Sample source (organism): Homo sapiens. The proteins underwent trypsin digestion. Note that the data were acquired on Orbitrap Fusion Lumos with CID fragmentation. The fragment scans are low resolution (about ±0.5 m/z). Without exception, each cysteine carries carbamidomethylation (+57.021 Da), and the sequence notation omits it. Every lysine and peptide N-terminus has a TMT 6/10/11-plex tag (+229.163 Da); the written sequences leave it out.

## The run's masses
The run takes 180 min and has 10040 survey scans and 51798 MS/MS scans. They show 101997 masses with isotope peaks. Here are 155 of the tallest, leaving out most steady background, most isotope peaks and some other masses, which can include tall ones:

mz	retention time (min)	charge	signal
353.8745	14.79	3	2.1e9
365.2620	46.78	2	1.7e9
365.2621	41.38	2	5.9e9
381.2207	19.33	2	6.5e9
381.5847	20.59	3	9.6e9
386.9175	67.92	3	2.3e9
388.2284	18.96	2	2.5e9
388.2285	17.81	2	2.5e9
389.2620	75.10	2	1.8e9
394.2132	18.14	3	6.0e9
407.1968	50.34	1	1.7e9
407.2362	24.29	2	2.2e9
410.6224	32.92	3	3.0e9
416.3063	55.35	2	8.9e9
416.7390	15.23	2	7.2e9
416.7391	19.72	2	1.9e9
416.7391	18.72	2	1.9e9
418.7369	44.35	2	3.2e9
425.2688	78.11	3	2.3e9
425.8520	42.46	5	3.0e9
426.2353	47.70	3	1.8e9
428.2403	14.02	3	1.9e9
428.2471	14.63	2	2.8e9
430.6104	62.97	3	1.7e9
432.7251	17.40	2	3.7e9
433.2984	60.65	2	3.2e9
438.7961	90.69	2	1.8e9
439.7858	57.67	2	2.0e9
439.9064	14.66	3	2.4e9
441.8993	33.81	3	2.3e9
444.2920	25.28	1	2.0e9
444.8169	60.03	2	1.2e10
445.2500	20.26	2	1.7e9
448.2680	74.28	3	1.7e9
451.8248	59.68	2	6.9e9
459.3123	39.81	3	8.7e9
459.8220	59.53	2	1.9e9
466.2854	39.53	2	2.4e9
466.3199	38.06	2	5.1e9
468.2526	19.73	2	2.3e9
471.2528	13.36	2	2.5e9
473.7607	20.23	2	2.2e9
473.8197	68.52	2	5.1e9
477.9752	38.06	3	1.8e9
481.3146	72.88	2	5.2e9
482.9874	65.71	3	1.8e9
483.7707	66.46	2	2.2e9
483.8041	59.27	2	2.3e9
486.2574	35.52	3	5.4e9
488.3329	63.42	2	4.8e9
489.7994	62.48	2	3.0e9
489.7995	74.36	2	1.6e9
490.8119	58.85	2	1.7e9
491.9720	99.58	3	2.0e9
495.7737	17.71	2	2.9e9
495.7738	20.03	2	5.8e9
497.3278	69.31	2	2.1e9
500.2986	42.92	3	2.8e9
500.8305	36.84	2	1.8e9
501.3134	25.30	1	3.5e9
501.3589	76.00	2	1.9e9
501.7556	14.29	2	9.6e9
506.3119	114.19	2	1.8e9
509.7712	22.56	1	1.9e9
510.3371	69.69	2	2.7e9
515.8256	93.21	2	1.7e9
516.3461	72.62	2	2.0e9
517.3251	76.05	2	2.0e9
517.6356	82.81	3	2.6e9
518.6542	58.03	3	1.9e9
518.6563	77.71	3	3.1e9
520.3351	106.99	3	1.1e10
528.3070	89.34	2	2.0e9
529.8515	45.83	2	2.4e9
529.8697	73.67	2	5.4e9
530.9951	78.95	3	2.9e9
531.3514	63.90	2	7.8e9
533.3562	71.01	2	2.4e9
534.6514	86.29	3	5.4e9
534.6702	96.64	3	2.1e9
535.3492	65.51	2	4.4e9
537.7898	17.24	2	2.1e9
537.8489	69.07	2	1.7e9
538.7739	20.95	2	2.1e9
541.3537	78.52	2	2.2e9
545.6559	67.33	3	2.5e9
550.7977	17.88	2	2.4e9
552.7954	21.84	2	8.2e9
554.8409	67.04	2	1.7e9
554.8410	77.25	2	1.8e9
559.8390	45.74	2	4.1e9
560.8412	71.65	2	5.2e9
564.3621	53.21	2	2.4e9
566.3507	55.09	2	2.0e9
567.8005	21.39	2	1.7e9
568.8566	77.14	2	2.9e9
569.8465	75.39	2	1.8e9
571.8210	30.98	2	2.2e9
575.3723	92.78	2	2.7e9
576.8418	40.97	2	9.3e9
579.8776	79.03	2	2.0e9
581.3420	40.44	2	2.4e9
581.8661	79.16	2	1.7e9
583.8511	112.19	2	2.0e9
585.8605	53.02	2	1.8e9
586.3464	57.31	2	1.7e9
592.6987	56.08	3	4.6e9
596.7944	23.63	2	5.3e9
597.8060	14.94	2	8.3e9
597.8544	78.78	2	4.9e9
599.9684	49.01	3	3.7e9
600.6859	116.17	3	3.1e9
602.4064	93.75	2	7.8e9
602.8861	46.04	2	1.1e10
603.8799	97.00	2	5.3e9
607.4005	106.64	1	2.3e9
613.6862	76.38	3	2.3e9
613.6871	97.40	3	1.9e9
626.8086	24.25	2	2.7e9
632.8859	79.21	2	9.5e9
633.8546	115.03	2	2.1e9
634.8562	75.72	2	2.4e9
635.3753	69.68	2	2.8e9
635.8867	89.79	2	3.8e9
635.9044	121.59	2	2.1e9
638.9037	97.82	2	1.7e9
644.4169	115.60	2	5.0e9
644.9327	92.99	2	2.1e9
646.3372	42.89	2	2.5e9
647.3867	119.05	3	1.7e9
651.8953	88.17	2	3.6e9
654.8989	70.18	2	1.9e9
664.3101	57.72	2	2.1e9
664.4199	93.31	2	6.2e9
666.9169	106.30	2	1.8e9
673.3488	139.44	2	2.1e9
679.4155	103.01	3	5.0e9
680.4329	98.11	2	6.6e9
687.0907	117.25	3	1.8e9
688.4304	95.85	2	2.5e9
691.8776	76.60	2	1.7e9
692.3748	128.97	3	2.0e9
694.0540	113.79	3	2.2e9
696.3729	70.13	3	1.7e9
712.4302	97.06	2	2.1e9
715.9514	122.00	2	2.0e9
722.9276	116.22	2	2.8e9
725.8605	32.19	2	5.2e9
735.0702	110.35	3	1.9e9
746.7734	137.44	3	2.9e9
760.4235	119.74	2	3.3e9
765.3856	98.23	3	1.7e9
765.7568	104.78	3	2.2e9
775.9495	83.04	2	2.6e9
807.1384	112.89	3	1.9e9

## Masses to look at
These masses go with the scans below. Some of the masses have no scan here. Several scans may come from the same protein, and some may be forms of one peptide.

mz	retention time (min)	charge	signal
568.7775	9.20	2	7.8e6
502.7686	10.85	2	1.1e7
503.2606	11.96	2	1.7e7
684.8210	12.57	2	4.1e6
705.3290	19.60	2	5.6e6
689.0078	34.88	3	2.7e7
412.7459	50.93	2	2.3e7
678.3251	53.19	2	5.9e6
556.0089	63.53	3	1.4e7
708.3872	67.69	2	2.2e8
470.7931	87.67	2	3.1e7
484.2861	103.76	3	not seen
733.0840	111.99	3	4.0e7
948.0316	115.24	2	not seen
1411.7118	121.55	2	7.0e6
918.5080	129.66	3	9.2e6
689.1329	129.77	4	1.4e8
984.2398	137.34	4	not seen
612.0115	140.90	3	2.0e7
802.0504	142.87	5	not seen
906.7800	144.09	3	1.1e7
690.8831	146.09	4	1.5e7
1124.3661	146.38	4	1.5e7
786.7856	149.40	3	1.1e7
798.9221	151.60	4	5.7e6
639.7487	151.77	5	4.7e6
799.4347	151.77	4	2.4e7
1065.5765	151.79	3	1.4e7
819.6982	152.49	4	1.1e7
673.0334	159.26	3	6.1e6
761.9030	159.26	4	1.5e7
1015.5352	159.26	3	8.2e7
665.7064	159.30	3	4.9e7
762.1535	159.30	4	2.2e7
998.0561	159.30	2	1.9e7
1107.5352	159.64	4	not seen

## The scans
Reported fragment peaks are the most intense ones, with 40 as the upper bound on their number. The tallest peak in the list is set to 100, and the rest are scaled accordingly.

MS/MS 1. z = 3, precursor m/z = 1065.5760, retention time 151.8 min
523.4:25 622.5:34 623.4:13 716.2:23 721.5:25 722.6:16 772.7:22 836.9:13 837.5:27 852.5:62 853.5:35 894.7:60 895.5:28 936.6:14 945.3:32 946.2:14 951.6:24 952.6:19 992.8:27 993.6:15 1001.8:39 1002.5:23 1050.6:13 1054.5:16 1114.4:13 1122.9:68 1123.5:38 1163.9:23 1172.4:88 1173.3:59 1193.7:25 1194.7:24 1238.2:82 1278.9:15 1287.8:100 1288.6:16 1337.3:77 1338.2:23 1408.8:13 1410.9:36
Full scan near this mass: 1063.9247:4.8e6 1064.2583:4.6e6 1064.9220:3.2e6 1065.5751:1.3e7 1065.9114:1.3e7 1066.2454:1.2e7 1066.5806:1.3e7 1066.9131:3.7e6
What each peak is: 523.4 (y2+ +FK) | 622.5 (y3+ +V) | 721.5 (y4+ +V) | 852.5 (y5+ +M) | 951.6 (y6+ +V) | 1193.7 (y8+ +NQ) | 716.2 (b9++) | 772.7 (b10++ +L) | 836.9 (b11++ +E) | 894.7 (b12++ +D) | 945.3 (b13++ +T) | 1001.8 (b14++ +L) | 1122.9 (b16++ +NQ) | 1172.4 (b17++ +V) | 623.4 (y3+ M+1) | 853.5 (y5+ M+1)
Potential peptides:
* SSKNPEEAELEDTLNQVMVVFK, probability 99%
Source protein: Cullin-1 (CUL1, Q13616)

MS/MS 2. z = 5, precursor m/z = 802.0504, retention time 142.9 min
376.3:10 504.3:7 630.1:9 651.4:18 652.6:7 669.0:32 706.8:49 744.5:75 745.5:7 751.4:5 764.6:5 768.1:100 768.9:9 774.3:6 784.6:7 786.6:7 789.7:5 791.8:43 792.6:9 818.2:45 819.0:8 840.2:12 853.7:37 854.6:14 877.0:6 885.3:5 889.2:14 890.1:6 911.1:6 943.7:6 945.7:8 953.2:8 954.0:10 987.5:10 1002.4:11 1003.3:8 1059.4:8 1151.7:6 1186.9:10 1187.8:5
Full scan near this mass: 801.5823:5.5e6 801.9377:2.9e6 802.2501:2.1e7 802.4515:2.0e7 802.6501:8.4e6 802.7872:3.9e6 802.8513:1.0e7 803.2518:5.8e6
What each peak is: 376.3 (y1+ +K) | 504.3 (y2+ +Q) | 651.4 (y3+ +F) | 764.6 (y4+ +I) | 818.2 (y12++) | 853.7 (y13++ +A) | 889.2 (y14++ +A) | 945.7 (y15++ +I) | 953.2 (b14++) | 1059.4 (b16++ +VI) | 1186.9 (b19++ +IAA) | 1002.4 (y16++ or b15++) | 652.6 (y3+ M+1)
Potential peptides:
* KEQGVLTGMNETSAVIIAAPQNFTPSVIFQK, probability 90%
Source protein: AP-3 complex subunit beta-1 (AP3B1, O00203)

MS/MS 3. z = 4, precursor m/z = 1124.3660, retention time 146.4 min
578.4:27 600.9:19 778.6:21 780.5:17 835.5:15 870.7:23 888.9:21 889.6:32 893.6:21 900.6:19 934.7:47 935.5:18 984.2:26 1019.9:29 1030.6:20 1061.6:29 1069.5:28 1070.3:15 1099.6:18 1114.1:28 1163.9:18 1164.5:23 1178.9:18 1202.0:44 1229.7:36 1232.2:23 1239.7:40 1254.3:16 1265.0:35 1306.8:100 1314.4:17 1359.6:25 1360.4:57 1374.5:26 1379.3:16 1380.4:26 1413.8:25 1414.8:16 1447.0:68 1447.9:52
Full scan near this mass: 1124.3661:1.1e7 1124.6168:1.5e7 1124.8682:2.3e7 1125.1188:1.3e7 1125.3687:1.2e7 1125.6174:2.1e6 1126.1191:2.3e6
What each peak is: 578.4 (y3+ +AMK) | 780.5 (y5+ +SD) | 893.6 (y6+ +I) | 1178.9 (y18++) | 1265.0 (y20++ +AT) | 1314.4 (y21++ +V) | 1413.8 (y23++ +AQ) | 1099.6 (b6+) | 600.9 (b7++ +T) | 778.6 (b10++ +PEE) | 934.7 (b13++ +IAQ) | 984.2 (b14++ +V) | 1359.6 (b22++) | 1163.9 (b27+++) | 1306.8 (b31+++) | 870.7 (b12++ or y21-H2O+++)
Potential peptides:
* QSKPVTTPEEIAQVATISANGDKEIGNIISDAMK + a sodium ion in place of a proton (+21.982 Da) (site open), probability 40%
* something unlisted, probability 60%
Source protein: 60 kDa heat shock protein, mitochondrial (HSPD1, P10809), if the peptide is right

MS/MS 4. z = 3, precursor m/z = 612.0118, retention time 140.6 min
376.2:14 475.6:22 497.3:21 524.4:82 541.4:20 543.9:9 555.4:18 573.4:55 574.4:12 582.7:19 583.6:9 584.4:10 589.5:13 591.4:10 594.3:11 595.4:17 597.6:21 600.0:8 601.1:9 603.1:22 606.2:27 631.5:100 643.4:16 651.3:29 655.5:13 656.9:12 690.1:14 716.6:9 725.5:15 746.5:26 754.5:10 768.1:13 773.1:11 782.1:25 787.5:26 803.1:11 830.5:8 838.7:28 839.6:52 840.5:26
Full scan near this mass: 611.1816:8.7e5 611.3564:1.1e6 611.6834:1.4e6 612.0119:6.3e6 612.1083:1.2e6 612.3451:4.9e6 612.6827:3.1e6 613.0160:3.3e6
What each peak is: 573.4 (y5+) | 690.1 (y13++) | 746.5 (y14++ +L) | 655.5 (b4+) | 754.5 (b5+ +V) | 631.5 (b10++) | 725.5 (b12++ +TS) | 782.1 (b13++ +L) | 830.5 (b14++ +P) | 606.2 (parent-H2O+++) | 574.4 (y5+ M+1)
Potential peptides:
* ILAQVVGDVDTSLPR with a sodium ion in place of a proton (+21.982 Da) (unlocalised), probability 40%
* something unlisted, probability 60%
Source protein: 116 kDa U5 small nuclear ribonucleoprotein component (EFTUD2, Q15029), if the peptide is right

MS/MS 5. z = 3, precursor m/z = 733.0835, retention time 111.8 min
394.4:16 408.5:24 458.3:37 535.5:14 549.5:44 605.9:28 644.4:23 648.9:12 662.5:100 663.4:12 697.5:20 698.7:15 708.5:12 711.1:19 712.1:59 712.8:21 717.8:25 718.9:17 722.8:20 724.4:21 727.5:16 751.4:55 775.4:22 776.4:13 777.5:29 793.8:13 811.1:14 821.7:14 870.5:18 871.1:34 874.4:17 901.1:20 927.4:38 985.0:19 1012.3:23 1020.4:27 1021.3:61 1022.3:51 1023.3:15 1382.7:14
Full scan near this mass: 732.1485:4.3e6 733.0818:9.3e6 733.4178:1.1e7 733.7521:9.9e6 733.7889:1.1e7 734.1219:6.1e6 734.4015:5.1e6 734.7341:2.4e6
What each peak is: 644.4 (y6+) | 775.4 (y7+ +M) | 874.4 (y8+ +V) | 1382.7 (y13+) | 927.4 (y15++ +LK) | 408.5 (b3++ +DLK) | 549.5 (b6++ +PAN) | 605.9 (b7++ +I) | 662.5 (b8++ +L) | 712.1 (b9++ +V) | 777.5 (b10++ +M) | 1012.3 (b15++) | 458.3 (y4+ or b2+) | 870.5 (y14++ or b12++) | 727.5 (parent-H2O+++) | 776.4 (y7+ M+1)
Potential peptides:
* DLKPANILVMGEGPER, probability 99%
Source protein: Cyclin-dependent kinase 8 (CDK8, P49336) (or a close relative)

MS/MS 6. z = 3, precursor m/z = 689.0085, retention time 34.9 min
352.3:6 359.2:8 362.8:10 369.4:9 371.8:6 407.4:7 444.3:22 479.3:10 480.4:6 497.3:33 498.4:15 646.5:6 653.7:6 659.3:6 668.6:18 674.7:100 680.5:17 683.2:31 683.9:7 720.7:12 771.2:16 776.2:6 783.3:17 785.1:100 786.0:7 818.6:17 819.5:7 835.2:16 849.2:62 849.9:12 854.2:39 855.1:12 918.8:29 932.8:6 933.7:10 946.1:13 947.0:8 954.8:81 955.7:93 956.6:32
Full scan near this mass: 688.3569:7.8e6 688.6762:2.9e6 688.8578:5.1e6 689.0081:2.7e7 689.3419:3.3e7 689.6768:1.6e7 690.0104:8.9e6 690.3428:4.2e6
What each peak is: 369.4 (y3+ +PPR) | 497.3 (y4+ +Q) | 783.3 (y17++) | 818.6 (y18++ +A) | 854.2 (y19++ +A) | 359.2 (b1+ +E) | 659.3 (b5+) | 785.1 (b16++) | 849.2 (b17++ +Q) | 946.1 (b19++ +PP) | 352.3 (y3-NH3+) | 479.3 (y4-H2O+) | 683.2 (parent-H2O+++)
Potential peptides:
* EAAGTTAAAGTGGATEQPPR plus a sodium ion in place of a proton (+21.982 Da), site not determined, probability 40%
* something unlisted, probability 60%
Source protein: U4/U6.U5 tri-snRNP-associated protein 1 (SART1, O43290), if the peptide is right

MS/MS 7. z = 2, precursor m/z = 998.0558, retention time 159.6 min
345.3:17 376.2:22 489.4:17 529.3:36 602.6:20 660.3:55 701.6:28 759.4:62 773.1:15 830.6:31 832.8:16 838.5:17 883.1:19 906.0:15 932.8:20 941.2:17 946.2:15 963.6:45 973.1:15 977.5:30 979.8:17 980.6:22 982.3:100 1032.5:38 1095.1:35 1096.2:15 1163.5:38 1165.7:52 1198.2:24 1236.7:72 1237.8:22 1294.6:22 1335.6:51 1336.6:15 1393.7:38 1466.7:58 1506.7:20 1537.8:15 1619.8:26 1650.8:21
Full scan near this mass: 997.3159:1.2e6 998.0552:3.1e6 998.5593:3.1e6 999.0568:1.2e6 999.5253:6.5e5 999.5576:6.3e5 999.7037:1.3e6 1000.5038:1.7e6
What each peak is: 376.2 (y1+ +K) | 489.4 (y2+ +L) | 701.6 (y4+ +VL) | 963.6 (y6+ +MM) | 1165.7 (y8+ +SD) | 1236.7 (y9+ +A) | 1335.6 (y10+ +V) | 1466.7 (y11+ +M) | 1537.8 (y12+ +A) | 1650.8 (y13+ +L) | 345.3 (b1+ +D) | 529.3 (b3+ +LA) | 660.3 (b4+ +M) | 759.4 (b5+ +V) | 830.6 (b6+ +A) | 1032.5 (b8+ +SD) | 1163.5 (b9+ +M) | 1294.6 (b10+ +M) | 1393.7 (b11+ +V) | 1506.7 (b12+ +L) | 1619.8 (b13+ +L) | 1237.8 (y9+ M+1) | 1336.6 (y10+ M+1)
Potential peptides:
* DLAMVASDMMVLLK, probability 99%
Source protein: Retinoid-inducible serine carboxypeptidase (SCPEP1, Q9HB40)

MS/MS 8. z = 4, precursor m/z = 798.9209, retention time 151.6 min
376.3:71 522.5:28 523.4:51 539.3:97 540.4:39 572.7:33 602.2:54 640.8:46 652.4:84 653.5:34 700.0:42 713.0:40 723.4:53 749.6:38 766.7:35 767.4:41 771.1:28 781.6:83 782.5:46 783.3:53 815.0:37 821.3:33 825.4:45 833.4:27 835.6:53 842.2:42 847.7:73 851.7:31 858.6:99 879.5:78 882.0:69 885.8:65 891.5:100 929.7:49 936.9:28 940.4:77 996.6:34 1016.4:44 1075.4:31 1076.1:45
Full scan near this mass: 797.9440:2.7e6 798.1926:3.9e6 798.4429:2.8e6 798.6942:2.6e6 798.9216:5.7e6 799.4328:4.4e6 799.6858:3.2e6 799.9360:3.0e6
What each peak is: 376.3 (y1+ +K) | 539.3 (y2+ +Y) | 652.4 (y3+ +L) | 783.3 (y4+ +M) | 522.5 (y6++ +PY) | 996.6 (b15++) | 1075.4 (b17++ +GT) | 936.9 (b14-H2O++) | 766.7 (y11++ or b11++) | 540.4 (y2+ M+1) | 653.5 (y3+ M+1)
Potential peptides:
* AQQLWYAIIESQTETGTPYMLYK, probability 90%
Source protein: Ribonucleoside-diphosphate reductase large subunit (RRM1, P23921)

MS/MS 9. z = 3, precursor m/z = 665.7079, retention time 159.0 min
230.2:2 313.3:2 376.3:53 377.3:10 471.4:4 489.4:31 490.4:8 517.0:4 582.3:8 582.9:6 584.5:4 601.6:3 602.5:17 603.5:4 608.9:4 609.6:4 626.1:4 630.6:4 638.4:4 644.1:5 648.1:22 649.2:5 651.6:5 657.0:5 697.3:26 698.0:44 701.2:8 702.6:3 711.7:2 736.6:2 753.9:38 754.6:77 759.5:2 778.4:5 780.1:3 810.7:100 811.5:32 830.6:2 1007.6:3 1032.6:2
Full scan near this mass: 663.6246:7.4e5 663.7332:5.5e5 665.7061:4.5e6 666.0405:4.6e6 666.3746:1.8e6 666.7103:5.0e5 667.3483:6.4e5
Same neutral mass as scan 7, in a different charge state. Recurring here: that scan's b5+, b6+, b8+, y1+, y2+ and y4+.
What each peak is: 376.3 (y1+ +K) | 489.4 (y2+ +L) | 602.5 (y3+ +L) | 701.2 (y4+ +V) | 759.5 (b5+) | 830.6 (b6+ +A) | 1032.6 (b8+ +SD) | 517.0 (b8++) | 582.3 (b9++ +M) | 648.1 (b10++ +M) | 697.3 (b11++ +V) | 753.9 (b12++ +L) | 810.7 (b13++ +L) | 471.4 (y2-H2O+) | 584.5 (y3-H2O+) | 377.3 (y1+ M+1) | 490.4 (y2+ M+1) | 603.5 (y3+ M+1)
Potential peptides:
* DLAMVASDMMVLLK, probability 99%
Source protein: Retinoid-inducible serine carboxypeptidase (SCPEP1, Q9HB40)

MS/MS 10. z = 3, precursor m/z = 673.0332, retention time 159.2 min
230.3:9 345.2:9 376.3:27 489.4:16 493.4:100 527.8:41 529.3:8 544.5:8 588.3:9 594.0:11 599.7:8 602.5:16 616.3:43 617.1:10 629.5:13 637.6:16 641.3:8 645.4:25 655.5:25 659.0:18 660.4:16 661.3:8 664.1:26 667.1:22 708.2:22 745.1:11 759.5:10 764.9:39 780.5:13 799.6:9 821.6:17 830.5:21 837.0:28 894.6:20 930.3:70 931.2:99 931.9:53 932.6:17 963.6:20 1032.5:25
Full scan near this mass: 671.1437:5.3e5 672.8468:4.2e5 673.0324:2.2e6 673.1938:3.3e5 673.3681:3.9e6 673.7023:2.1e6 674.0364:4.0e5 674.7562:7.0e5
Against scan 9, this peptide measures about 21.98 Da heavier. Recurring here: scan 9's b5+, b6+, y1+, y2+ and y3+. Moved by the same mass, divided by the ion's charge: scan 9's b8++ to 527.8, b10++ to 659.0, b11++ to 708.2, b12++ to 764.9, b13++ to 821.6.
What each peak is: 376.3 (y1+ +K) | 489.4 (y2+ +L) | 602.5 (y3+ +L) | 963.6 (y6+ +MMV) | 745.1 (y11++) | 780.5 (y12++ +A) | 837.0 (y13++ +L) | 345.2 (b1+ +D) | 529.3 (b3+ +LA) | 660.4 (b4+ +M) | 759.5 (b5+ +V) | 830.5 (b6+ +A) | 527.8 (b8++ +SD(na)) | 659.0 (b10++ +MM) | 708.2 (b11++ +V) | 764.9 (b12++ +L) | 821.6 (b13++ +L) | 667.1 (parent-H2O+++) | 661.3 (b4+ M+1)
Potential peptides:
* DLAMVASDMMVLLK + a sodium ion in place of a proton (+21.982 Da) (site open), probability 90%
Source protein: Retinoid-inducible serine carboxypeptidase (SCPEP1, Q9HB40)

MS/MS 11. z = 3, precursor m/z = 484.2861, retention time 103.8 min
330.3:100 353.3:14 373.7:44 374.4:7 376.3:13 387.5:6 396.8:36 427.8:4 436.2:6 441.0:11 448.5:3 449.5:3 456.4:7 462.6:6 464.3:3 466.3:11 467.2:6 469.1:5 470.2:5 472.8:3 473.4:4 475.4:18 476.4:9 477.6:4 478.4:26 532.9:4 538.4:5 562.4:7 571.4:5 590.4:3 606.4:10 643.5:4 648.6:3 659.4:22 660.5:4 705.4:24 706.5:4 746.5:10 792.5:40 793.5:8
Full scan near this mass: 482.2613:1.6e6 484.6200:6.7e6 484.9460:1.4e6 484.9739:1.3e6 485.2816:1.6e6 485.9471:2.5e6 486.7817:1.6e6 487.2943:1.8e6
What each peak is: 376.3 (y1+ +K) | 562.4 (y2+ +W) | 659.4 (y3+ +P) | 330.3 (y3++) | 746.5 (y4+ +S) | 373.7 (y4++) | 606.4 (b3+ +TQF) | 705.4 (b4+ +V) | 353.3 (b4++) | 792.5 (b5+ +S) | 396.8 (b5++) | 538.4 (b7++ +PW) | 478.4 (parent-H2O+++) | 660.5 (y3+ M+1) | 706.5 (b4+ M+1) | 793.5 (b5+ M+1)
Potential peptides:
* TQFVSPWK, probability 99%
Source protein: AP-3 complex subunit beta-1 (AP3B1, O00203)

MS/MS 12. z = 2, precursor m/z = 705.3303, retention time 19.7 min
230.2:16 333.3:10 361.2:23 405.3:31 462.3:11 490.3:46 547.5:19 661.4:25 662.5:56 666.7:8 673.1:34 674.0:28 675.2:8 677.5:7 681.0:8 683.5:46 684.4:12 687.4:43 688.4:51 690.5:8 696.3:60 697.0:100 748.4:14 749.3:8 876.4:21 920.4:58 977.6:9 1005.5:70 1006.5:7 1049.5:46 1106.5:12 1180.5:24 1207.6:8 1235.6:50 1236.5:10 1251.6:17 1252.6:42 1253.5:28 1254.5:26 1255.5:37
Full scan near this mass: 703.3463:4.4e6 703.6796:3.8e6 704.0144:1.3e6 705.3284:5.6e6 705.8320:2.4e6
What each peak is: 405.3 (y3+ +TER) | 662.5 (y5+ +QE) | 920.4 (y8+ +GNS) | 1049.5 (y9+ +E) | 361.2 (b1+ +M) | 490.3 (b2+ +E) | 547.5 (b3+ +G) | 661.4 (b4+ +N) | 748.4 (b5+ +S) | 876.4 (b6+ +Q) | 1005.5 (b7+ +E) | 1106.5 (b8+ +T) | 1235.6 (b9+ +E) | 333.3 (a1+) | 462.3 (a2+) | 1207.6 (a9+) | 696.3 (parent-H2O++) | 1006.5 (b7+ M+1) | 1236.5 (b9+ M+1)
Potential peptides:
* MEGNSQETER, probability 99%
Source protein: snRNA-activating protein complex subunit 1 (SNAPC1, Q16533)

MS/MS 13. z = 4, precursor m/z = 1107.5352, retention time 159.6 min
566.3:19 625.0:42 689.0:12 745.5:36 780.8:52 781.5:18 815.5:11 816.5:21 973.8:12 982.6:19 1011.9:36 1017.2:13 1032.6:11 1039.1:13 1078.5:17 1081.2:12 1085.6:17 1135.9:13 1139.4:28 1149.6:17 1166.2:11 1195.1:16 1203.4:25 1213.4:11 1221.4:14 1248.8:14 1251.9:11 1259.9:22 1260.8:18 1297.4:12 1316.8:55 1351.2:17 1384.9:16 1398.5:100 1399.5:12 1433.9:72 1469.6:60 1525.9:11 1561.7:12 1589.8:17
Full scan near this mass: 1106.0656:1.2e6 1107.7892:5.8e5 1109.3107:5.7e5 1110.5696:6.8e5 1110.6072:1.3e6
What each peak is: 982.6 (y17++) | 1039.1 (y18++ +L) | 1139.4 (y20++ +AE) | 1203.4 (y21++ +Q) | 1259.9 (y22++ +L) | 1316.8 (y23++ +N) | 1398.5 (y24++ +Y) | 1433.9 (y25++ +A) | 1469.6 (y26++ +A) | 1525.9 (y27++ +L) | 1589.8 (y28++ +Q) | 1078.5 (b7+) | 1149.6 (b8+ +A) | 1248.8 (b9+ +V) | 625.0 (b9++) | 689.0 (b10++ +Q) | 745.5 (b11++ +L) | 1251.9 (b21-H2O++) | 1011.9 (b16++ or y27-H2O+++)
Potential peptides:
* LDCPFDTAVQLAAYNLQAELGDYDLAEHSPELVSEFR picked at isotope +1, probability 30%
* LDCPFDTAVQLAAYN(deam)LQAELGDYDLAEHSPELVSEFR, probability 30%
* LDCPFDTAVQLAAYNLQ(deam)AELGDYDLAEHSPELVSEFR, probability 15%
* something unlisted, probability 25%
Source protein: Band 4.1-like protein 5 (EPB41L5, Q9HCM4), if the peptide is right

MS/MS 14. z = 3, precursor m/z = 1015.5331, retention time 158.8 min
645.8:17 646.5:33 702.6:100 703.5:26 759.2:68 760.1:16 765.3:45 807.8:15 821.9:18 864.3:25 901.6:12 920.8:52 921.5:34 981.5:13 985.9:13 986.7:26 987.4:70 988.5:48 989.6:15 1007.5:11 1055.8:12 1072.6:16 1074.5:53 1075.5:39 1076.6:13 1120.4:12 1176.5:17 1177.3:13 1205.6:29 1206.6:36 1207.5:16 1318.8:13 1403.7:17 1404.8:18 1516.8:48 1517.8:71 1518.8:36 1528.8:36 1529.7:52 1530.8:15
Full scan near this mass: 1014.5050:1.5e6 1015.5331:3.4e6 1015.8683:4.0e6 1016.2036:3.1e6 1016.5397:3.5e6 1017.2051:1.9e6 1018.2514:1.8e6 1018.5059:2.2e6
What each peak is: 987.4 (y8+) | 1074.5 (y9+ +S) | 1205.6 (y10+ +M) | 1318.8 (y11+ +L) | 1528.8 (y13+ +PL) | 765.3 (y13++) | 821.9 (y14++ +L) | 1072.6 (y18++) | 1206.6 (y21++ +GPL) | 901.6 (b7+) | 645.8 (b10++ +FNQ) | 1403.7 (b11+ +I) | 1516.8 (b12+ +L) | 759.2 (b12++) | 807.8 (b13++ +P) | 864.3 (b14++ +L) | 920.8 (b15++ +L) | 985.9 (b16++ +M) | 988.5 (y8+ M+1) | 1075.5 (y9+ M+1) | 1404.8 (b11+ M+1)
Potential peptides:
* EFGAGPLFNQILPLLMSPTLEDQER, probability 90%
Source protein: Splicing factor 3B subunit 1 (SF3B1, O75533)

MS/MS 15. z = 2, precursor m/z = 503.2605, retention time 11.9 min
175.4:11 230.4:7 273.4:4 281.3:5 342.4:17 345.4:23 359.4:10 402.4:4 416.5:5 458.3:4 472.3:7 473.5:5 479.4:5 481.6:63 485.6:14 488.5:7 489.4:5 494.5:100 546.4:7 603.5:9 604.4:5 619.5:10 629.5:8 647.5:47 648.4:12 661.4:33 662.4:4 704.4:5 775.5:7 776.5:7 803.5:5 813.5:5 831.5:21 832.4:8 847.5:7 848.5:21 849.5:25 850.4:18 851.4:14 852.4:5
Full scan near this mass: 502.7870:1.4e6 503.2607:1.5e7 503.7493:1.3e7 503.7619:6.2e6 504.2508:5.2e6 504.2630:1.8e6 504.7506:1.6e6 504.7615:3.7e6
What each peak is: 175.4 (y1+ +R) | 359.4 (y3+ +PS) | 661.4 (y7+) | 345.4 (b1+ +D) | 402.4 (b2+ +G) | 489.4 (b3+ +S) | 546.4 (b4+ +G) | 647.5 (b5+ +T) | 831.5 (b7+ +PS) | 342.4 (y3-NH3+) | 629.5 (b5-H2O+) | 813.5 (b7-H2O+) | 619.5 (a5+) | 803.5 (a7+) | 494.5 (parent-H2O++) | 648.4 (b5+ M+1) | 662.4 (y7+ M+1) | 832.4 (b7+ M+1)
Potential peptides:
* DGSGTPSR, probability 98%
Source protein: Serine/arginine repetitive matrix protein 2 (SRRM2, Q9UQ35)

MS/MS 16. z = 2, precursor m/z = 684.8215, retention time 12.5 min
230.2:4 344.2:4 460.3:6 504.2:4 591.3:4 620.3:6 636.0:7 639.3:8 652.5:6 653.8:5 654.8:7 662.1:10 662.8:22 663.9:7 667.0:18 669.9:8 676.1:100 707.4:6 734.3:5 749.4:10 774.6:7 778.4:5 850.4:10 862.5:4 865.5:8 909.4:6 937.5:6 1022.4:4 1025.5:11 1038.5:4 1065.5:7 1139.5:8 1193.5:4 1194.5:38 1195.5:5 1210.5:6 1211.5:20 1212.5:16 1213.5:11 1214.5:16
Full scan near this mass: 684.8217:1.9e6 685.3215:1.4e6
What each peak is: 620.3 (y5+) | 707.4 (y6+ +S) | 778.4 (y7+ +A) | 865.5 (y8+ +S) | 1025.5 (y9+ +C) | 344.2 (b1+ +N) | 504.2 (b2+ +C) | 591.3 (b3+ +S) | 749.4 (b5+ +AS) | 850.4 (b6+ +T) | 937.5 (b7+ +S) | 1065.5 (b8+ +Q) | 1194.5 (b9+ +E) | 909.4 (a7+) | 676.1 (parent-H2O++) | 1195.5 (b9+ M+1)
Potential peptides:
* NCSASTSQER, probability 99%
Source protein: a variant or close relative of Isoform 2 of ADP-ribosylation factor-like protein 6-interacting protein 4 (ARL6IP4, Q66PJ3-2)

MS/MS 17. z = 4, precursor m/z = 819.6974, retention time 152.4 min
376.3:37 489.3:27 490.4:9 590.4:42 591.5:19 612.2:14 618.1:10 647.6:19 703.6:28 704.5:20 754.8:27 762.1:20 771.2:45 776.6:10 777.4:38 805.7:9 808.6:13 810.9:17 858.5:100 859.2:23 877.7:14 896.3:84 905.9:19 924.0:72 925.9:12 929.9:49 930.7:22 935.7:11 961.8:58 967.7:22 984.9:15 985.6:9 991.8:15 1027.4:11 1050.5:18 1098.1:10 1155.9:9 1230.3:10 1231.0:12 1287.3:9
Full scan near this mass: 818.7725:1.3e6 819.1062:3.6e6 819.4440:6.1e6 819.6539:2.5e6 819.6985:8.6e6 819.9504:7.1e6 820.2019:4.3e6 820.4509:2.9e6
What each peak is: 376.3 (y1+ +K) | 489.3 (y2+ +L) | 590.4 (y3+ +T) | 703.6 (y4+ +L) | 877.7 (y13++) | 991.8 (y15++ +ID) | 1027.4 (y16++ +A) | 858.5 (b6+) | 762.1 (b12++) | 805.7 (b13++ +S) | 1050.5 (b17++) | 777.4 (b19+++ +ET) | 1231.0 (b20++ +M) | 1287.3 (b21++ +I) | 896.3 (b22+++ +L) | 929.9 (b23+++ +T) | 967.7 (b24+++ +L) | 490.4 (y2+ M+1) | 591.5 (y3+ M+1)
Potential peptides:
* DLQ(deam)GLTVEHAIDSFREGETMILTLK, probability 75%
* DLQGLTVEHAIDSFREGETMILTLK picked at isotope +1, probability 15%
The extra dalton could be deamidation or an isotope peak.
Source protein: U4/U6.U5 tri-snRNP-associated protein 1 (SART1, O43290)

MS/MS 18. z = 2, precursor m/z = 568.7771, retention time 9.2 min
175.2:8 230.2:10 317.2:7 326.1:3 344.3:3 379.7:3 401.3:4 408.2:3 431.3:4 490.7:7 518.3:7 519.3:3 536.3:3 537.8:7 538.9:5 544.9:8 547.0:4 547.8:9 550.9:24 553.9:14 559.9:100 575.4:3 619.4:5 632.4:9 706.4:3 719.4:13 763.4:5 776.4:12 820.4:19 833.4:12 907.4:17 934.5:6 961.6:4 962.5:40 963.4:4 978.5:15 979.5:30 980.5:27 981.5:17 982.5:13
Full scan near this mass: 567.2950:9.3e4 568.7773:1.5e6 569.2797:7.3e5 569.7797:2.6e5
What each peak is: 175.2 (y1+ +R) | 619.4 (y7+) | 706.4 (y8+ +S) | 763.4 (y9+ +G) | 820.4 (y10+ +G) | 317.2 (b1+ +S) | 431.3 (b3+ +GG) | 518.3 (b4+ +S) | 575.4 (b5+ +G) | 632.4 (b6+ +G) | 719.4 (b7+ +S) | 776.4 (b8+ +G) | 833.4 (b9+ +G) | 962.5 (b10+ +E) | 344.3 (y3-NH3+) | 401.3 (y4-NH3+) | 934.5 (a10+) | 559.9 (parent-H2O++) | 519.3 (b4+ M+1) | 963.4 (b10+ M+1)
Potential peptides:
* SGGSGGSGGER, probability 99%
Source protein: U4/U6.U5 tri-snRNP-associated protein 1 (SART1, O43290)

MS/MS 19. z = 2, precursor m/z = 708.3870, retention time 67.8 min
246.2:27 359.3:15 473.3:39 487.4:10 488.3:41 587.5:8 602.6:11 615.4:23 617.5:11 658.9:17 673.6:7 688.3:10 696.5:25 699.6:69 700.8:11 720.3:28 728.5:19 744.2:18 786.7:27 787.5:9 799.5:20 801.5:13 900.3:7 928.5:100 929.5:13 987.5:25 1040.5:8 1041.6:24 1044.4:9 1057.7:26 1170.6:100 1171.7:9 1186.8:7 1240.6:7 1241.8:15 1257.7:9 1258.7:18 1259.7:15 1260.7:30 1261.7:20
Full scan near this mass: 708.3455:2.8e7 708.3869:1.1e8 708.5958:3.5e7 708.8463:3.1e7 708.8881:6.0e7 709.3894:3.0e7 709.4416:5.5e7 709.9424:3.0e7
What each peak is: 246.2 (y2+ +AR) | 488.3 (y4+ +IE) | 617.5 (y5+ +E) | 688.3 (y6+ +A) | 801.5 (y7+ +L) | 929.5 (y8+ +Q) | 1057.7 (y9+ +Q) | 359.3 (b1+ +E) | 487.4 (b2+ +Q) | 615.4 (b3+ +Q) | 728.5 (b4+ +L) | 799.5 (b5+ +A) | 928.5 (b6+ +E) | 1041.6 (b7+ +I) | 1170.6 (b8+ +E) | 1241.8 (b9+ +A) | 1040.5 (y9-NH3+) | 587.5 (a3+) | 699.6 (parent-H2O++) | 1171.7 (b8+ M+1)
Potential peptides:
* EQQLAEIEAR, probability 99%
Source protein: BOS complex subunit NOMO1 (NOMO1, Q15155) (or a close relative)

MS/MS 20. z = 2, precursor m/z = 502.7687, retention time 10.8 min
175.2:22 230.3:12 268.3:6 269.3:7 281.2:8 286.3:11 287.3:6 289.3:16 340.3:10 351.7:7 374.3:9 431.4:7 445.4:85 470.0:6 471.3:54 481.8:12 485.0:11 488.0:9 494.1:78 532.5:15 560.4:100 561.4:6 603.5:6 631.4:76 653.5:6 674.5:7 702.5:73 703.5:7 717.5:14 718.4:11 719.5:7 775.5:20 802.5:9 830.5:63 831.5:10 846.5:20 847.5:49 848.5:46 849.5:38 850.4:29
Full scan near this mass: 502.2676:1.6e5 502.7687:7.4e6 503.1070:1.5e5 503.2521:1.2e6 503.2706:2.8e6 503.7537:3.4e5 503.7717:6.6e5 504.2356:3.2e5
What each peak is: 175.2 (y1+ +R) | 445.4 (y4+ +AAQ) | 631.4 (y6+ +GE) | 718.4 (y7+ +S) | 287.3 (b1+ +G) | 431.4 (b3+ +SG) | 560.4 (b4+ +E) | 702.5 (b6+ +AA) | 830.5 (b7+ +Q) | 286.3 (y2-NH3+) | 603.5 (a5+) | 674.5 (a6+) | 802.5 (a7+) | 374.3 (y3+ or b2+) | 494.1 (parent-H2O++) | 561.4 (b4+ M+1) | 703.5 (b6+ M+1) | 831.5 (b7+ M+1)
Potential peptides:
* GSGEAAQR, probability 99%
Source protein: Deoxyribonuclease-2-alpha (DNASE2, O00115)

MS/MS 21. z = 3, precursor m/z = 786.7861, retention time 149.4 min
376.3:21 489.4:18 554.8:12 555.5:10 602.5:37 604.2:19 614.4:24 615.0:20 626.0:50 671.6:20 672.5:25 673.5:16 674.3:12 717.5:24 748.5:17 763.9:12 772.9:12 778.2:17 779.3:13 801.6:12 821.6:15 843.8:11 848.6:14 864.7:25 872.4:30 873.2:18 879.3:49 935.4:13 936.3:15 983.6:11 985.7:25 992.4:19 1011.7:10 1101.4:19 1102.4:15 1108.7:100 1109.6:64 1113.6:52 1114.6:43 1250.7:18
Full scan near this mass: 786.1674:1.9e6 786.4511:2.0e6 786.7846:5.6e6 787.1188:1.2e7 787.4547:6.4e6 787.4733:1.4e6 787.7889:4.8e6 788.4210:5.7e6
What each peak is: 376.3 (y1+ +K) | 489.4 (y2+ +L) | 602.5 (y3+ +L) | 717.5 (y4+ +D) | 864.7 (y5+ +F) | 1011.7 (y6+ +F) | 1108.7 (y7+ +P) | 554.8 (y7++) | 672.5 (b4+) | 801.6 (b5+ +E) | 872.4 (b6+ +A) | 985.7 (b7+ +L) | 1113.6 (b8+ +Q) | 1250.7 (b9+ +H) | 626.0 (b9++) | 821.6 (b12++ +PFF) | 879.3 (b13++ +D) | 992.4 (b15++ +LL) | 614.4 (y8-H2O++) | 1109.6 (y7+ M+1) | 1114.6 (b8+ M+1)
Potential peptides:
* ITLDEALQHPFFDLLK, probability 99%
Source protein: Dual specificity protein kinase CLK4 (CLK4, Q9HAZ1)

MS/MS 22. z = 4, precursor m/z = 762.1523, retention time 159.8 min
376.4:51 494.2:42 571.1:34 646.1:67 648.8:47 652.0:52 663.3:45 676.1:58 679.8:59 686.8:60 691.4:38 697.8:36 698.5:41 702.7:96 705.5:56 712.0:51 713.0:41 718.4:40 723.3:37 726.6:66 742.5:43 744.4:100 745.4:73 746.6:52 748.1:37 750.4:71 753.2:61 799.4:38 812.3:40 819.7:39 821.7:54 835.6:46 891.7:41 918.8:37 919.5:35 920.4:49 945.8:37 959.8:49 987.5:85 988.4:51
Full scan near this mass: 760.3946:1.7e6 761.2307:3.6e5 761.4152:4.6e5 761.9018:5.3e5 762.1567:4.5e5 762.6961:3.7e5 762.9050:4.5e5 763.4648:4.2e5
What each peak is: 676.1 (y5+) | 987.5 (y8+ +PTL) | 821.7 (y14++) | 691.4 (b5+) | 920.4 (b15++) | 988.4 (y8+ M+1)
Potential peptides:
* EFGAGPLFNQILPLLMSPTLEDQER picked at isotope +1, probability 55%
* something unlisted, probability 45%
Source protein: Splicing factor 3B subunit 1 (SF3B1, O75533), if the peptide is right

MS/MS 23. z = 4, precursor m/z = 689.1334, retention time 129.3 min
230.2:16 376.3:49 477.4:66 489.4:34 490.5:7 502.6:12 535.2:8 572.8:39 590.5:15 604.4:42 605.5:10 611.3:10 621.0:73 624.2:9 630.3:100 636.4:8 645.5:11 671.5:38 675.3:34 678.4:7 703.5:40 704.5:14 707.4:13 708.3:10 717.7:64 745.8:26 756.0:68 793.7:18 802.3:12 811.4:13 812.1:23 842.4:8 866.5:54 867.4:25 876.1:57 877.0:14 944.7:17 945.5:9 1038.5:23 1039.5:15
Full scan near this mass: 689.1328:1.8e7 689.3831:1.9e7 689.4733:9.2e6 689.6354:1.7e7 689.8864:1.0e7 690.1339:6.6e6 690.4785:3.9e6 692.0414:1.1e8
What each peak is: 376.3 (y1+ +K) | 489.4 (y2+ +L) | 604.4 (y3+ +D) | 703.5 (y4+ +V) | 866.5 (y5+ +Y) | 502.6 (y6++ +H) | 745.8 (y8++ +KE) | 802.3 (y9++ +L) | 535.2 (y9+++) | 572.8 (y10+++ +L) | 611.3 (y11+++ +D) | 636.4 (b3+ +FMQ) | 707.4 (b4+ +A) | 1038.5 (b7+ +SED) | 811.4 (b10++ +LLK) | 876.1 (b11++ +E) | 944.7 (b12++ +H) | 630.3 (b12+++) | 717.7 (b14+++ +YV) | 756.0 (b15+++ +D) | 678.4 (b13-H2O+++) | 490.5 (y2+ M+1) | 605.5 (y3+ M+1) | 704.5 (y4+ M+1) | 867.4 (y5+ M+1) | 1039.5 (b7+ M+1)
Potential peptides:
* FMQASEDLLKEHYVDLK, probability 99%
Source protein: a variant or close relative of Nucleoside diphosphate kinase B (NME2, P22392)

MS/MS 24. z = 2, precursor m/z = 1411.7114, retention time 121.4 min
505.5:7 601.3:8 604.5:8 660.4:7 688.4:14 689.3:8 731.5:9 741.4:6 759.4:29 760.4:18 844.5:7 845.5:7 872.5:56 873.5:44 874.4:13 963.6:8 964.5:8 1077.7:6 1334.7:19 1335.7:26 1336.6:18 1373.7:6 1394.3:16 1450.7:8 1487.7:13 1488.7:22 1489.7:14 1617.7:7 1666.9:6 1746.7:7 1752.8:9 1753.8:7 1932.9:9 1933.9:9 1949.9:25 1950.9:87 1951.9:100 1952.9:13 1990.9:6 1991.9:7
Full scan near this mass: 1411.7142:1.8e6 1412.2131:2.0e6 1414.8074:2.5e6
What each peak is: 505.5 (y2+ +EK) | 604.5 (y3+ +V) | 963.6 (y6+ +MEV) | 1334.7 (y9+ +EEL) | 1752.8 (y13+) | 1950.9 (y15+ +PT) | 601.3 (b3+ +EQN) | 688.4 (b4+ +S) | 759.4 (b5+ +A) | 872.5 (b6+ +L) | 1373.7 (b11+) | 1488.7 (b12+ +D) | 1617.7 (b13+ +E) | 1746.7 (b14+ +E) | 1990.9 (b16+ +LM) | 1932.9 (y15-H2O+) | 741.4 (b5-H2O+) | 660.4 (a4+) | 731.5 (a5+) | 844.5 (a6+) | 689.3 (b4+ M+1) | 760.4 (b5+ M+1) | 1489.7 (b12+ M+1) | 1753.8 (y13+ M+1) | 1933.9 (y15-H2O+ M+1) | 1951.9 (y15+ M+1) | 1991.9 (b16+ M+1)
Potential peptides:
* EQNSALPTSSQ(deam)DEELMEVVEK, probability 80%
* EQNSALPTSSQDEELMEVVEK picked at isotope +1, probability 5%
The extra dalton could be deamidation or an isotope peak.
Source protein: Serine/arginine repetitive matrix protein 2 (SRRM2, Q9UQ35)

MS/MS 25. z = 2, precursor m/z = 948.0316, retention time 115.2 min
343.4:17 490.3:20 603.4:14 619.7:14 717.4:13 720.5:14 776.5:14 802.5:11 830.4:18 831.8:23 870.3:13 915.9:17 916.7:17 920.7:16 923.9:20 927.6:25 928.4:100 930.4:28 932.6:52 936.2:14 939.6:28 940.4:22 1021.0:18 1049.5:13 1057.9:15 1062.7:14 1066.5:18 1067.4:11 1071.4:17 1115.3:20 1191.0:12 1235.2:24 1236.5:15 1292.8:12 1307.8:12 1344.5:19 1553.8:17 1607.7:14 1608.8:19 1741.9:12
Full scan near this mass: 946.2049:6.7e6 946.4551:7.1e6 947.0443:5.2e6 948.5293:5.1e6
What each peak is: 720.5 (y4+) | 1292.8 (y10+) | 343.4 (b1+ +L) | 490.3 (b2+ +F) | 603.4 (b3+ +I) | 717.4 (b5+ +GG) | 830.4 (b6+ +L) | 927.6 (b7-H2O+) | 928.4 (b7-NH3+) | 802.5 (a6+)
Potential peptides:
* LFIGGLN(deam)TETNEK, probability 70%
* LFIGGLNTETNEK picked at isotope +1, probability 10%
* something unlisted, probability 20%
The extra dalton could be deamidation or an isotope peak.
Source protein: RNA-binding motif protein, X chromosome (RBMX, P38159) (or a close relative), if the peptide is right

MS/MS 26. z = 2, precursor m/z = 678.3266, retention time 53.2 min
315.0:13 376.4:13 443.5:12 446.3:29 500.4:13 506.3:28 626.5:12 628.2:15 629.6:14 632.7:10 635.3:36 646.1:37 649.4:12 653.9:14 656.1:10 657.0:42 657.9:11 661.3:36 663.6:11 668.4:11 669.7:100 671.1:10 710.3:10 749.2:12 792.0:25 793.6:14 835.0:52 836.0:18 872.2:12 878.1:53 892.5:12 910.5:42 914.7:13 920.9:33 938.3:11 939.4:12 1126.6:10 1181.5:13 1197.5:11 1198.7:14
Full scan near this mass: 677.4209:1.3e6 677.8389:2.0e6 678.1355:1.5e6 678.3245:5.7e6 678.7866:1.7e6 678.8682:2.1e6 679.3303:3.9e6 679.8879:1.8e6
What each peak is: 710.3 (y5+) | 910.5 (y7+ +AE) | 446.3 (b2+ +TD) | 892.5 (b6+) | 1181.5 (b8+ +CE) | 669.7 (parent-H2O++)
Potential peptides:
* TDAEFVCER, probability 98%
Source protein: Breast cancer type 1 susceptibility protein (BRCA1, P38398)

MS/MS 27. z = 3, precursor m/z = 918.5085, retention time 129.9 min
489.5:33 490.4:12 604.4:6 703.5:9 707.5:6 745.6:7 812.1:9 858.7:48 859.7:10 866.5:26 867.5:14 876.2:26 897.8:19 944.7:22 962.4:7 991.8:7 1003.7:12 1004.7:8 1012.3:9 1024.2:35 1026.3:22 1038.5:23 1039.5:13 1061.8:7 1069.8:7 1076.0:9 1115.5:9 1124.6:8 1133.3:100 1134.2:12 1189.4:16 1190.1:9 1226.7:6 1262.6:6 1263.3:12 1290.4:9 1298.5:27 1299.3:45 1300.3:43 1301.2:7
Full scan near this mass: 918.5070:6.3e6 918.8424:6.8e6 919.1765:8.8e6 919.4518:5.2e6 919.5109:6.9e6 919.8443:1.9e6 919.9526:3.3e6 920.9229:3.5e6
Same neutral mass as scan 23, in a different charge state. Recurring here: scan 23's b7+, b11++, b12++, y2+, y3+, y4+, y5+ and y8++.
What each peak is: 489.5 (y2+ +LK) | 604.4 (y3+ +D) | 703.5 (y4+ +V) | 866.5 (y5+ +Y) | 1003.7 (y6+ +H) | 745.6 (y8++ +KE) | 858.7 (y10++ +LL) | 1024.2 (y13++ +SED) | 1189.4 (y16++ +MQA) | 707.5 (b4+) | 1038.5 (b7+ +SED) | 876.2 (b11++) | 944.7 (b12++ +H) | 1026.3 (b13++ +Y) | 1076.0 (b14++ +V) | 1133.3 (b15++ +D) | 1190.1 (b16++ +L) | 490.4 (y2+ M+1) | 867.5 (y5+ M+1) | 1004.7 (y6+ M+1) | 1039.5 (b7+ M+1)
Potential peptides:
* FMQASEDLLKEHYVDLK, probability 99%
Source protein: a variant or close relative of Nucleoside diphosphate kinase B (NME2, P22392)

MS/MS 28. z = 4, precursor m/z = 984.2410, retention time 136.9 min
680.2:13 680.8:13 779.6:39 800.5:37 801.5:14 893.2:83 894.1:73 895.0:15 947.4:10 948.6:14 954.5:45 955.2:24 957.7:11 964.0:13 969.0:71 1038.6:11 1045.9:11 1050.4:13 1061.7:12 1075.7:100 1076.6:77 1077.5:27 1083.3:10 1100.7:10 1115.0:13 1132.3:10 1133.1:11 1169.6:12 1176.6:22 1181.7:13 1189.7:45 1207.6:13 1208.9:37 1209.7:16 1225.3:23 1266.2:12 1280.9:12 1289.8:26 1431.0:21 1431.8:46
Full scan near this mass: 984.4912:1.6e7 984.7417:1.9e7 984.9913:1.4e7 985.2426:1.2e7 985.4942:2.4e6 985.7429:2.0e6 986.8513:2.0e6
What each peak is: 1075.7 (y16++) | 1132.3 (y17++ +L) | 779.6 (b13++) | 893.2 (b15++ +NL)
Potential peptides:
* SAGTVELDDQIQANLPDEQVLSEEEIDENFK, probability 60%
* something unlisted, probability 40%
Source protein: Calpain-1 catalytic subunit (CAPN1, P07384), if the peptide is right

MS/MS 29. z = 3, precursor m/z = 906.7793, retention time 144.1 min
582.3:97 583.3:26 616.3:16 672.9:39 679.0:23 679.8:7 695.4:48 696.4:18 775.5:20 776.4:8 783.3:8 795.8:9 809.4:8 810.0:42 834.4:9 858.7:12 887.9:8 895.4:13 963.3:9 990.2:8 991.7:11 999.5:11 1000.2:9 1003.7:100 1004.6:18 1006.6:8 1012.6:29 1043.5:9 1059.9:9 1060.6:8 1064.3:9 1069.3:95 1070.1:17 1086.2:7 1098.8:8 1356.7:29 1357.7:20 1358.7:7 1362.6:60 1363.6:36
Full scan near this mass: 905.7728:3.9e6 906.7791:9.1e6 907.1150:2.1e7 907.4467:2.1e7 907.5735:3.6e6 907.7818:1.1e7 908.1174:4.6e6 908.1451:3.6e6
What each peak is: 582.3 (y4+) | 695.4 (y5+ +I) | 895.4 (y7+ +TV) | 1356.7 (y12+) | 679.0 (y12++) | 999.5 (b7+) | 1362.6 (b10+ +YSL) | 963.3 (b16++) | 1012.6 (b17++ +V) | 1069.3 (b18++ +I) | 834.4 (b6-H2O+) | 1003.7 (b17-H2O++) | 583.3 (y4+ M+1) | 696.4 (y5+ M+1) | 1357.7 (y12+ M+1) | 1363.6 (b10+ M+1)
Potential peptides:
* EDGSFSFYSLPSGGYTVIPFYR, probability 60%
* something unlisted, probability 40%
Source protein: BOS complex subunit NOMO1 (NOMO1, Q15155) (or a close relative), if the peptide is right

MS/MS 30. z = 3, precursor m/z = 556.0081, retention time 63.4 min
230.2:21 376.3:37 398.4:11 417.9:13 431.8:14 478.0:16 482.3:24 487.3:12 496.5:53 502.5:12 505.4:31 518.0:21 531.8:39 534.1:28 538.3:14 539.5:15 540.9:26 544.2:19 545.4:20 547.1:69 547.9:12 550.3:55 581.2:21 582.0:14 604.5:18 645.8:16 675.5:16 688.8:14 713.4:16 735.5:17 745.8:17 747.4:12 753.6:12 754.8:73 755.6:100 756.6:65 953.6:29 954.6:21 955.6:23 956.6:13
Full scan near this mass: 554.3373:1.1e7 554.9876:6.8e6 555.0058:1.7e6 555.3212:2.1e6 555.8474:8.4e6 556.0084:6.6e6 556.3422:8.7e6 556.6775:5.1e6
What each peak is: 376.3 (y1+ +K) | 505.4 (y2+ +E) | 604.5 (y3+ +V) | 675.5 (y4+ +A) | 431.8 (b3++ +KFQ) | 496.5 (b4++ +E) | 531.8 (b5++ +A) | 645.8 (b7++ +VE) | 487.3 (y2-H2O+ or b4-H2O++) | 550.3 (parent-H2O+++)
Potential peptides:
* KFQEAVEK, probability 99%
Source protein: Endoplasmic reticulum mannosyl-oligosaccharide 1,2-alpha-mannosidase (MAN1B1, Q9UKM7)

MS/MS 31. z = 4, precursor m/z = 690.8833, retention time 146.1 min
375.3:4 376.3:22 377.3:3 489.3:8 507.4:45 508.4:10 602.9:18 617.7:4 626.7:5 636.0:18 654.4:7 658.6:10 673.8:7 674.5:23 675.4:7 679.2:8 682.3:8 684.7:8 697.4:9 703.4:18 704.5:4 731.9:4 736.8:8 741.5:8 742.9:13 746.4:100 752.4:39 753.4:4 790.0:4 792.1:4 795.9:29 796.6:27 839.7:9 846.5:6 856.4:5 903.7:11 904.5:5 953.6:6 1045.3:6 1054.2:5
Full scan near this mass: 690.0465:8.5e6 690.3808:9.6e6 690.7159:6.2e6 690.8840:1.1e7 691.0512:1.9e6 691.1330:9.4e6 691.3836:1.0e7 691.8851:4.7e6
What each peak is: 376.3 (y1+ +K) | 507.4 (y2+ +M) | 654.4 (y3+ +F) | 741.5 (y4+ +S) | 856.4 (y5+ +D) | 375.3 (b4++) | 658.6 (b10++) | 731.9 (b11++ +F) | 903.7 (b14++ +VED) | 602.9 (b14+++) | 636.0 (b15+++ +V) | 703.4 (b17+++ +DS) | 752.4 (b18+++ +F) | 795.9 (b19+++ +M) | 489.3 (y2-H2O+) | 377.3 (y1+ M+1) | 508.4 (y2+ M+1)
Potential peptides:
* RLHLGIPEAVFVEDVDSFMK, probability 99%
Source protein: Prefoldin subunit 3 (VBP1, P61758)

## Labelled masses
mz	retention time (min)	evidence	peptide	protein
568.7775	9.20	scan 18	SGGSGGSGGER	SART1
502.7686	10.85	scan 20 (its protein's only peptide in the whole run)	GSGEAAQR	DNASE2 (rests on one peptide)
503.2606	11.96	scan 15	DGSGTPSR	SRRM2
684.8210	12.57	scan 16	NCSASTSQER	a variant or close relative of ARL6IP4
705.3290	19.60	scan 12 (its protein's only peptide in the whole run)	MEGNSQETER	SNAPC1 (rests on one peptide)
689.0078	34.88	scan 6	EAAGTTAAAGTGGATEQPPR with a sodium ion in place of a proton (+21.982 Da) (unlocalised) (only a guess)	SART1, if the peptide is right
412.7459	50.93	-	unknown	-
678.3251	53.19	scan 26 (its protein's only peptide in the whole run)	TDAEFVCER	BRCA1 (rests on one peptide)
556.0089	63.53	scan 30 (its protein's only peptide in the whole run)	KFQEAVEK	MAN1B1 (rests on one peptide)
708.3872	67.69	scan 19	EQQLAEIEAR	NOMO1 (or a close relative)
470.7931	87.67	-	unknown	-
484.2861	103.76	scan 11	TQFVSPWK	AP3B1
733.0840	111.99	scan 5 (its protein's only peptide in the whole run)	DLKPANILVMGEGPER	CDK8 (or a close relative) (rests on one peptide)
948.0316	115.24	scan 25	LFIGGLN(deam)TETNEK (uncertain)	RBMX (or a close relative), if the peptide is right
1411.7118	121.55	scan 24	EQNSALPTSSQ(deam)DEELMEVVEK (uncertain)	SRRM2
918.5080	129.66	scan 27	FMQASEDLLKEHYVDLK	a variant or close relative of NME2
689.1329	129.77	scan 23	FMQASEDLLKEHYVDLK	a variant or close relative of NME2
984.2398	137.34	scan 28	SAGTVELDDQIQANLPDEQVLSEEEIDENFK (uncertain)	CAPN1, if the peptide is right
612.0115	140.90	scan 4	ILAQVVGDVDTSLPR with a sodium ion in place of a proton (+21.982 Da); the site is not settled (only a guess)	EFTUD2, if the peptide is right
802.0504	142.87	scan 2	KEQGVLTGMNETSAVIIAAPQNFTPSVIFQK	AP3B1
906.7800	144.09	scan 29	EDGSFSFYSLPSGGYTVIPFYR (uncertain)	NOMO1 (or a close relative), if the peptide is right
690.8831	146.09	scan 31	RLHLGIPEAVFVEDVDSFMK	VBP1
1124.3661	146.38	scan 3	QSKPVTTPEEIAQVATISANGDKEIGNIISDAMK, carrying a sodium ion in place of a proton (+21.982 Da) at an undetermined site (only a guess)	HSPD1, if the peptide is right
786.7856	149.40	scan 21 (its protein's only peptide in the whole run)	ITLDEALQHPFFDLLK	CLK4 (rests on one peptide)
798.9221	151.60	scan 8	AQQLWYAIIESQTETGTPYMLYK	RRM1
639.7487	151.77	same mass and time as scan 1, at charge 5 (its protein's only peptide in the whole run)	SSKNPEEAELEDTLNQVMVVFK	CUL1 (rests on one peptide)
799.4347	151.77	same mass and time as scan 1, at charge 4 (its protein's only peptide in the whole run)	SSKNPEEAELEDTLNQVMVVFK	CUL1 (rests on one peptide)
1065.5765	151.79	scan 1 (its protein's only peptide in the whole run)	SSKNPEEAELEDTLNQVMVVFK	CUL1 (rests on one peptide)
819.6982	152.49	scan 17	DLQ(deam)GLTVEHAIDSFREGETMILTLK (uncertain)	SART1
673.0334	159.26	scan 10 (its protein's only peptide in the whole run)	DLAMVASDMMVLLK with a sodium ion in place of a proton (+21.982 Da) (unlocalised)	SCPEP1 (rests on one peptide)
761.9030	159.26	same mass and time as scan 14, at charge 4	EFGAGPLFNQILPLLMSPTLEDQER	SF3B1
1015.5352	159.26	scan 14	EFGAGPLFNQILPLLMSPTLEDQER	SF3B1
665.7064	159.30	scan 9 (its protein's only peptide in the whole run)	DLAMVASDMMVLLK	SCPEP1 (rests on one peptide)
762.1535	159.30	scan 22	EFGAGPLFNQILPLLMSPTLEDQER picked at isotope +1 (uncertain)	SF3B1, if the peptide is right
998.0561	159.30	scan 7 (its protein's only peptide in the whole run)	DLAMVASDMMVLLK	SCPEP1 (rests on one peptide)
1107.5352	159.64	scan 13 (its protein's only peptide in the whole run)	LDCPFDTAVQLAAYNLQAELGDYDLAEHSPELVSEFR picked at isotope +1 (only a guess)	EPB41L5, if the peptide is right (rests on one peptide)

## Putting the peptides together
- Scans 2 and 11: 2 peptides of AP-3 complex subunit beta-1 (AP3B1, O00203). These scans cover residues 254-261 and 995-1025 of its 1094 residues.
- Scans 15 and 24: 2 peptides of Serine/arginine repetitive matrix protein 2 (SRRM2, Q9UQ35). These scans cover residues 1224-1244 and 1449-1456 of its 2752 residues.
- Scans 17 and 18: 2 peptides of U4/U6.U5 tri-snRNP-associated protein 1 (SART1, O43290). These scans cover residues 42-52 and 253-277 of its 800 residues. Scan 6 may belong here too.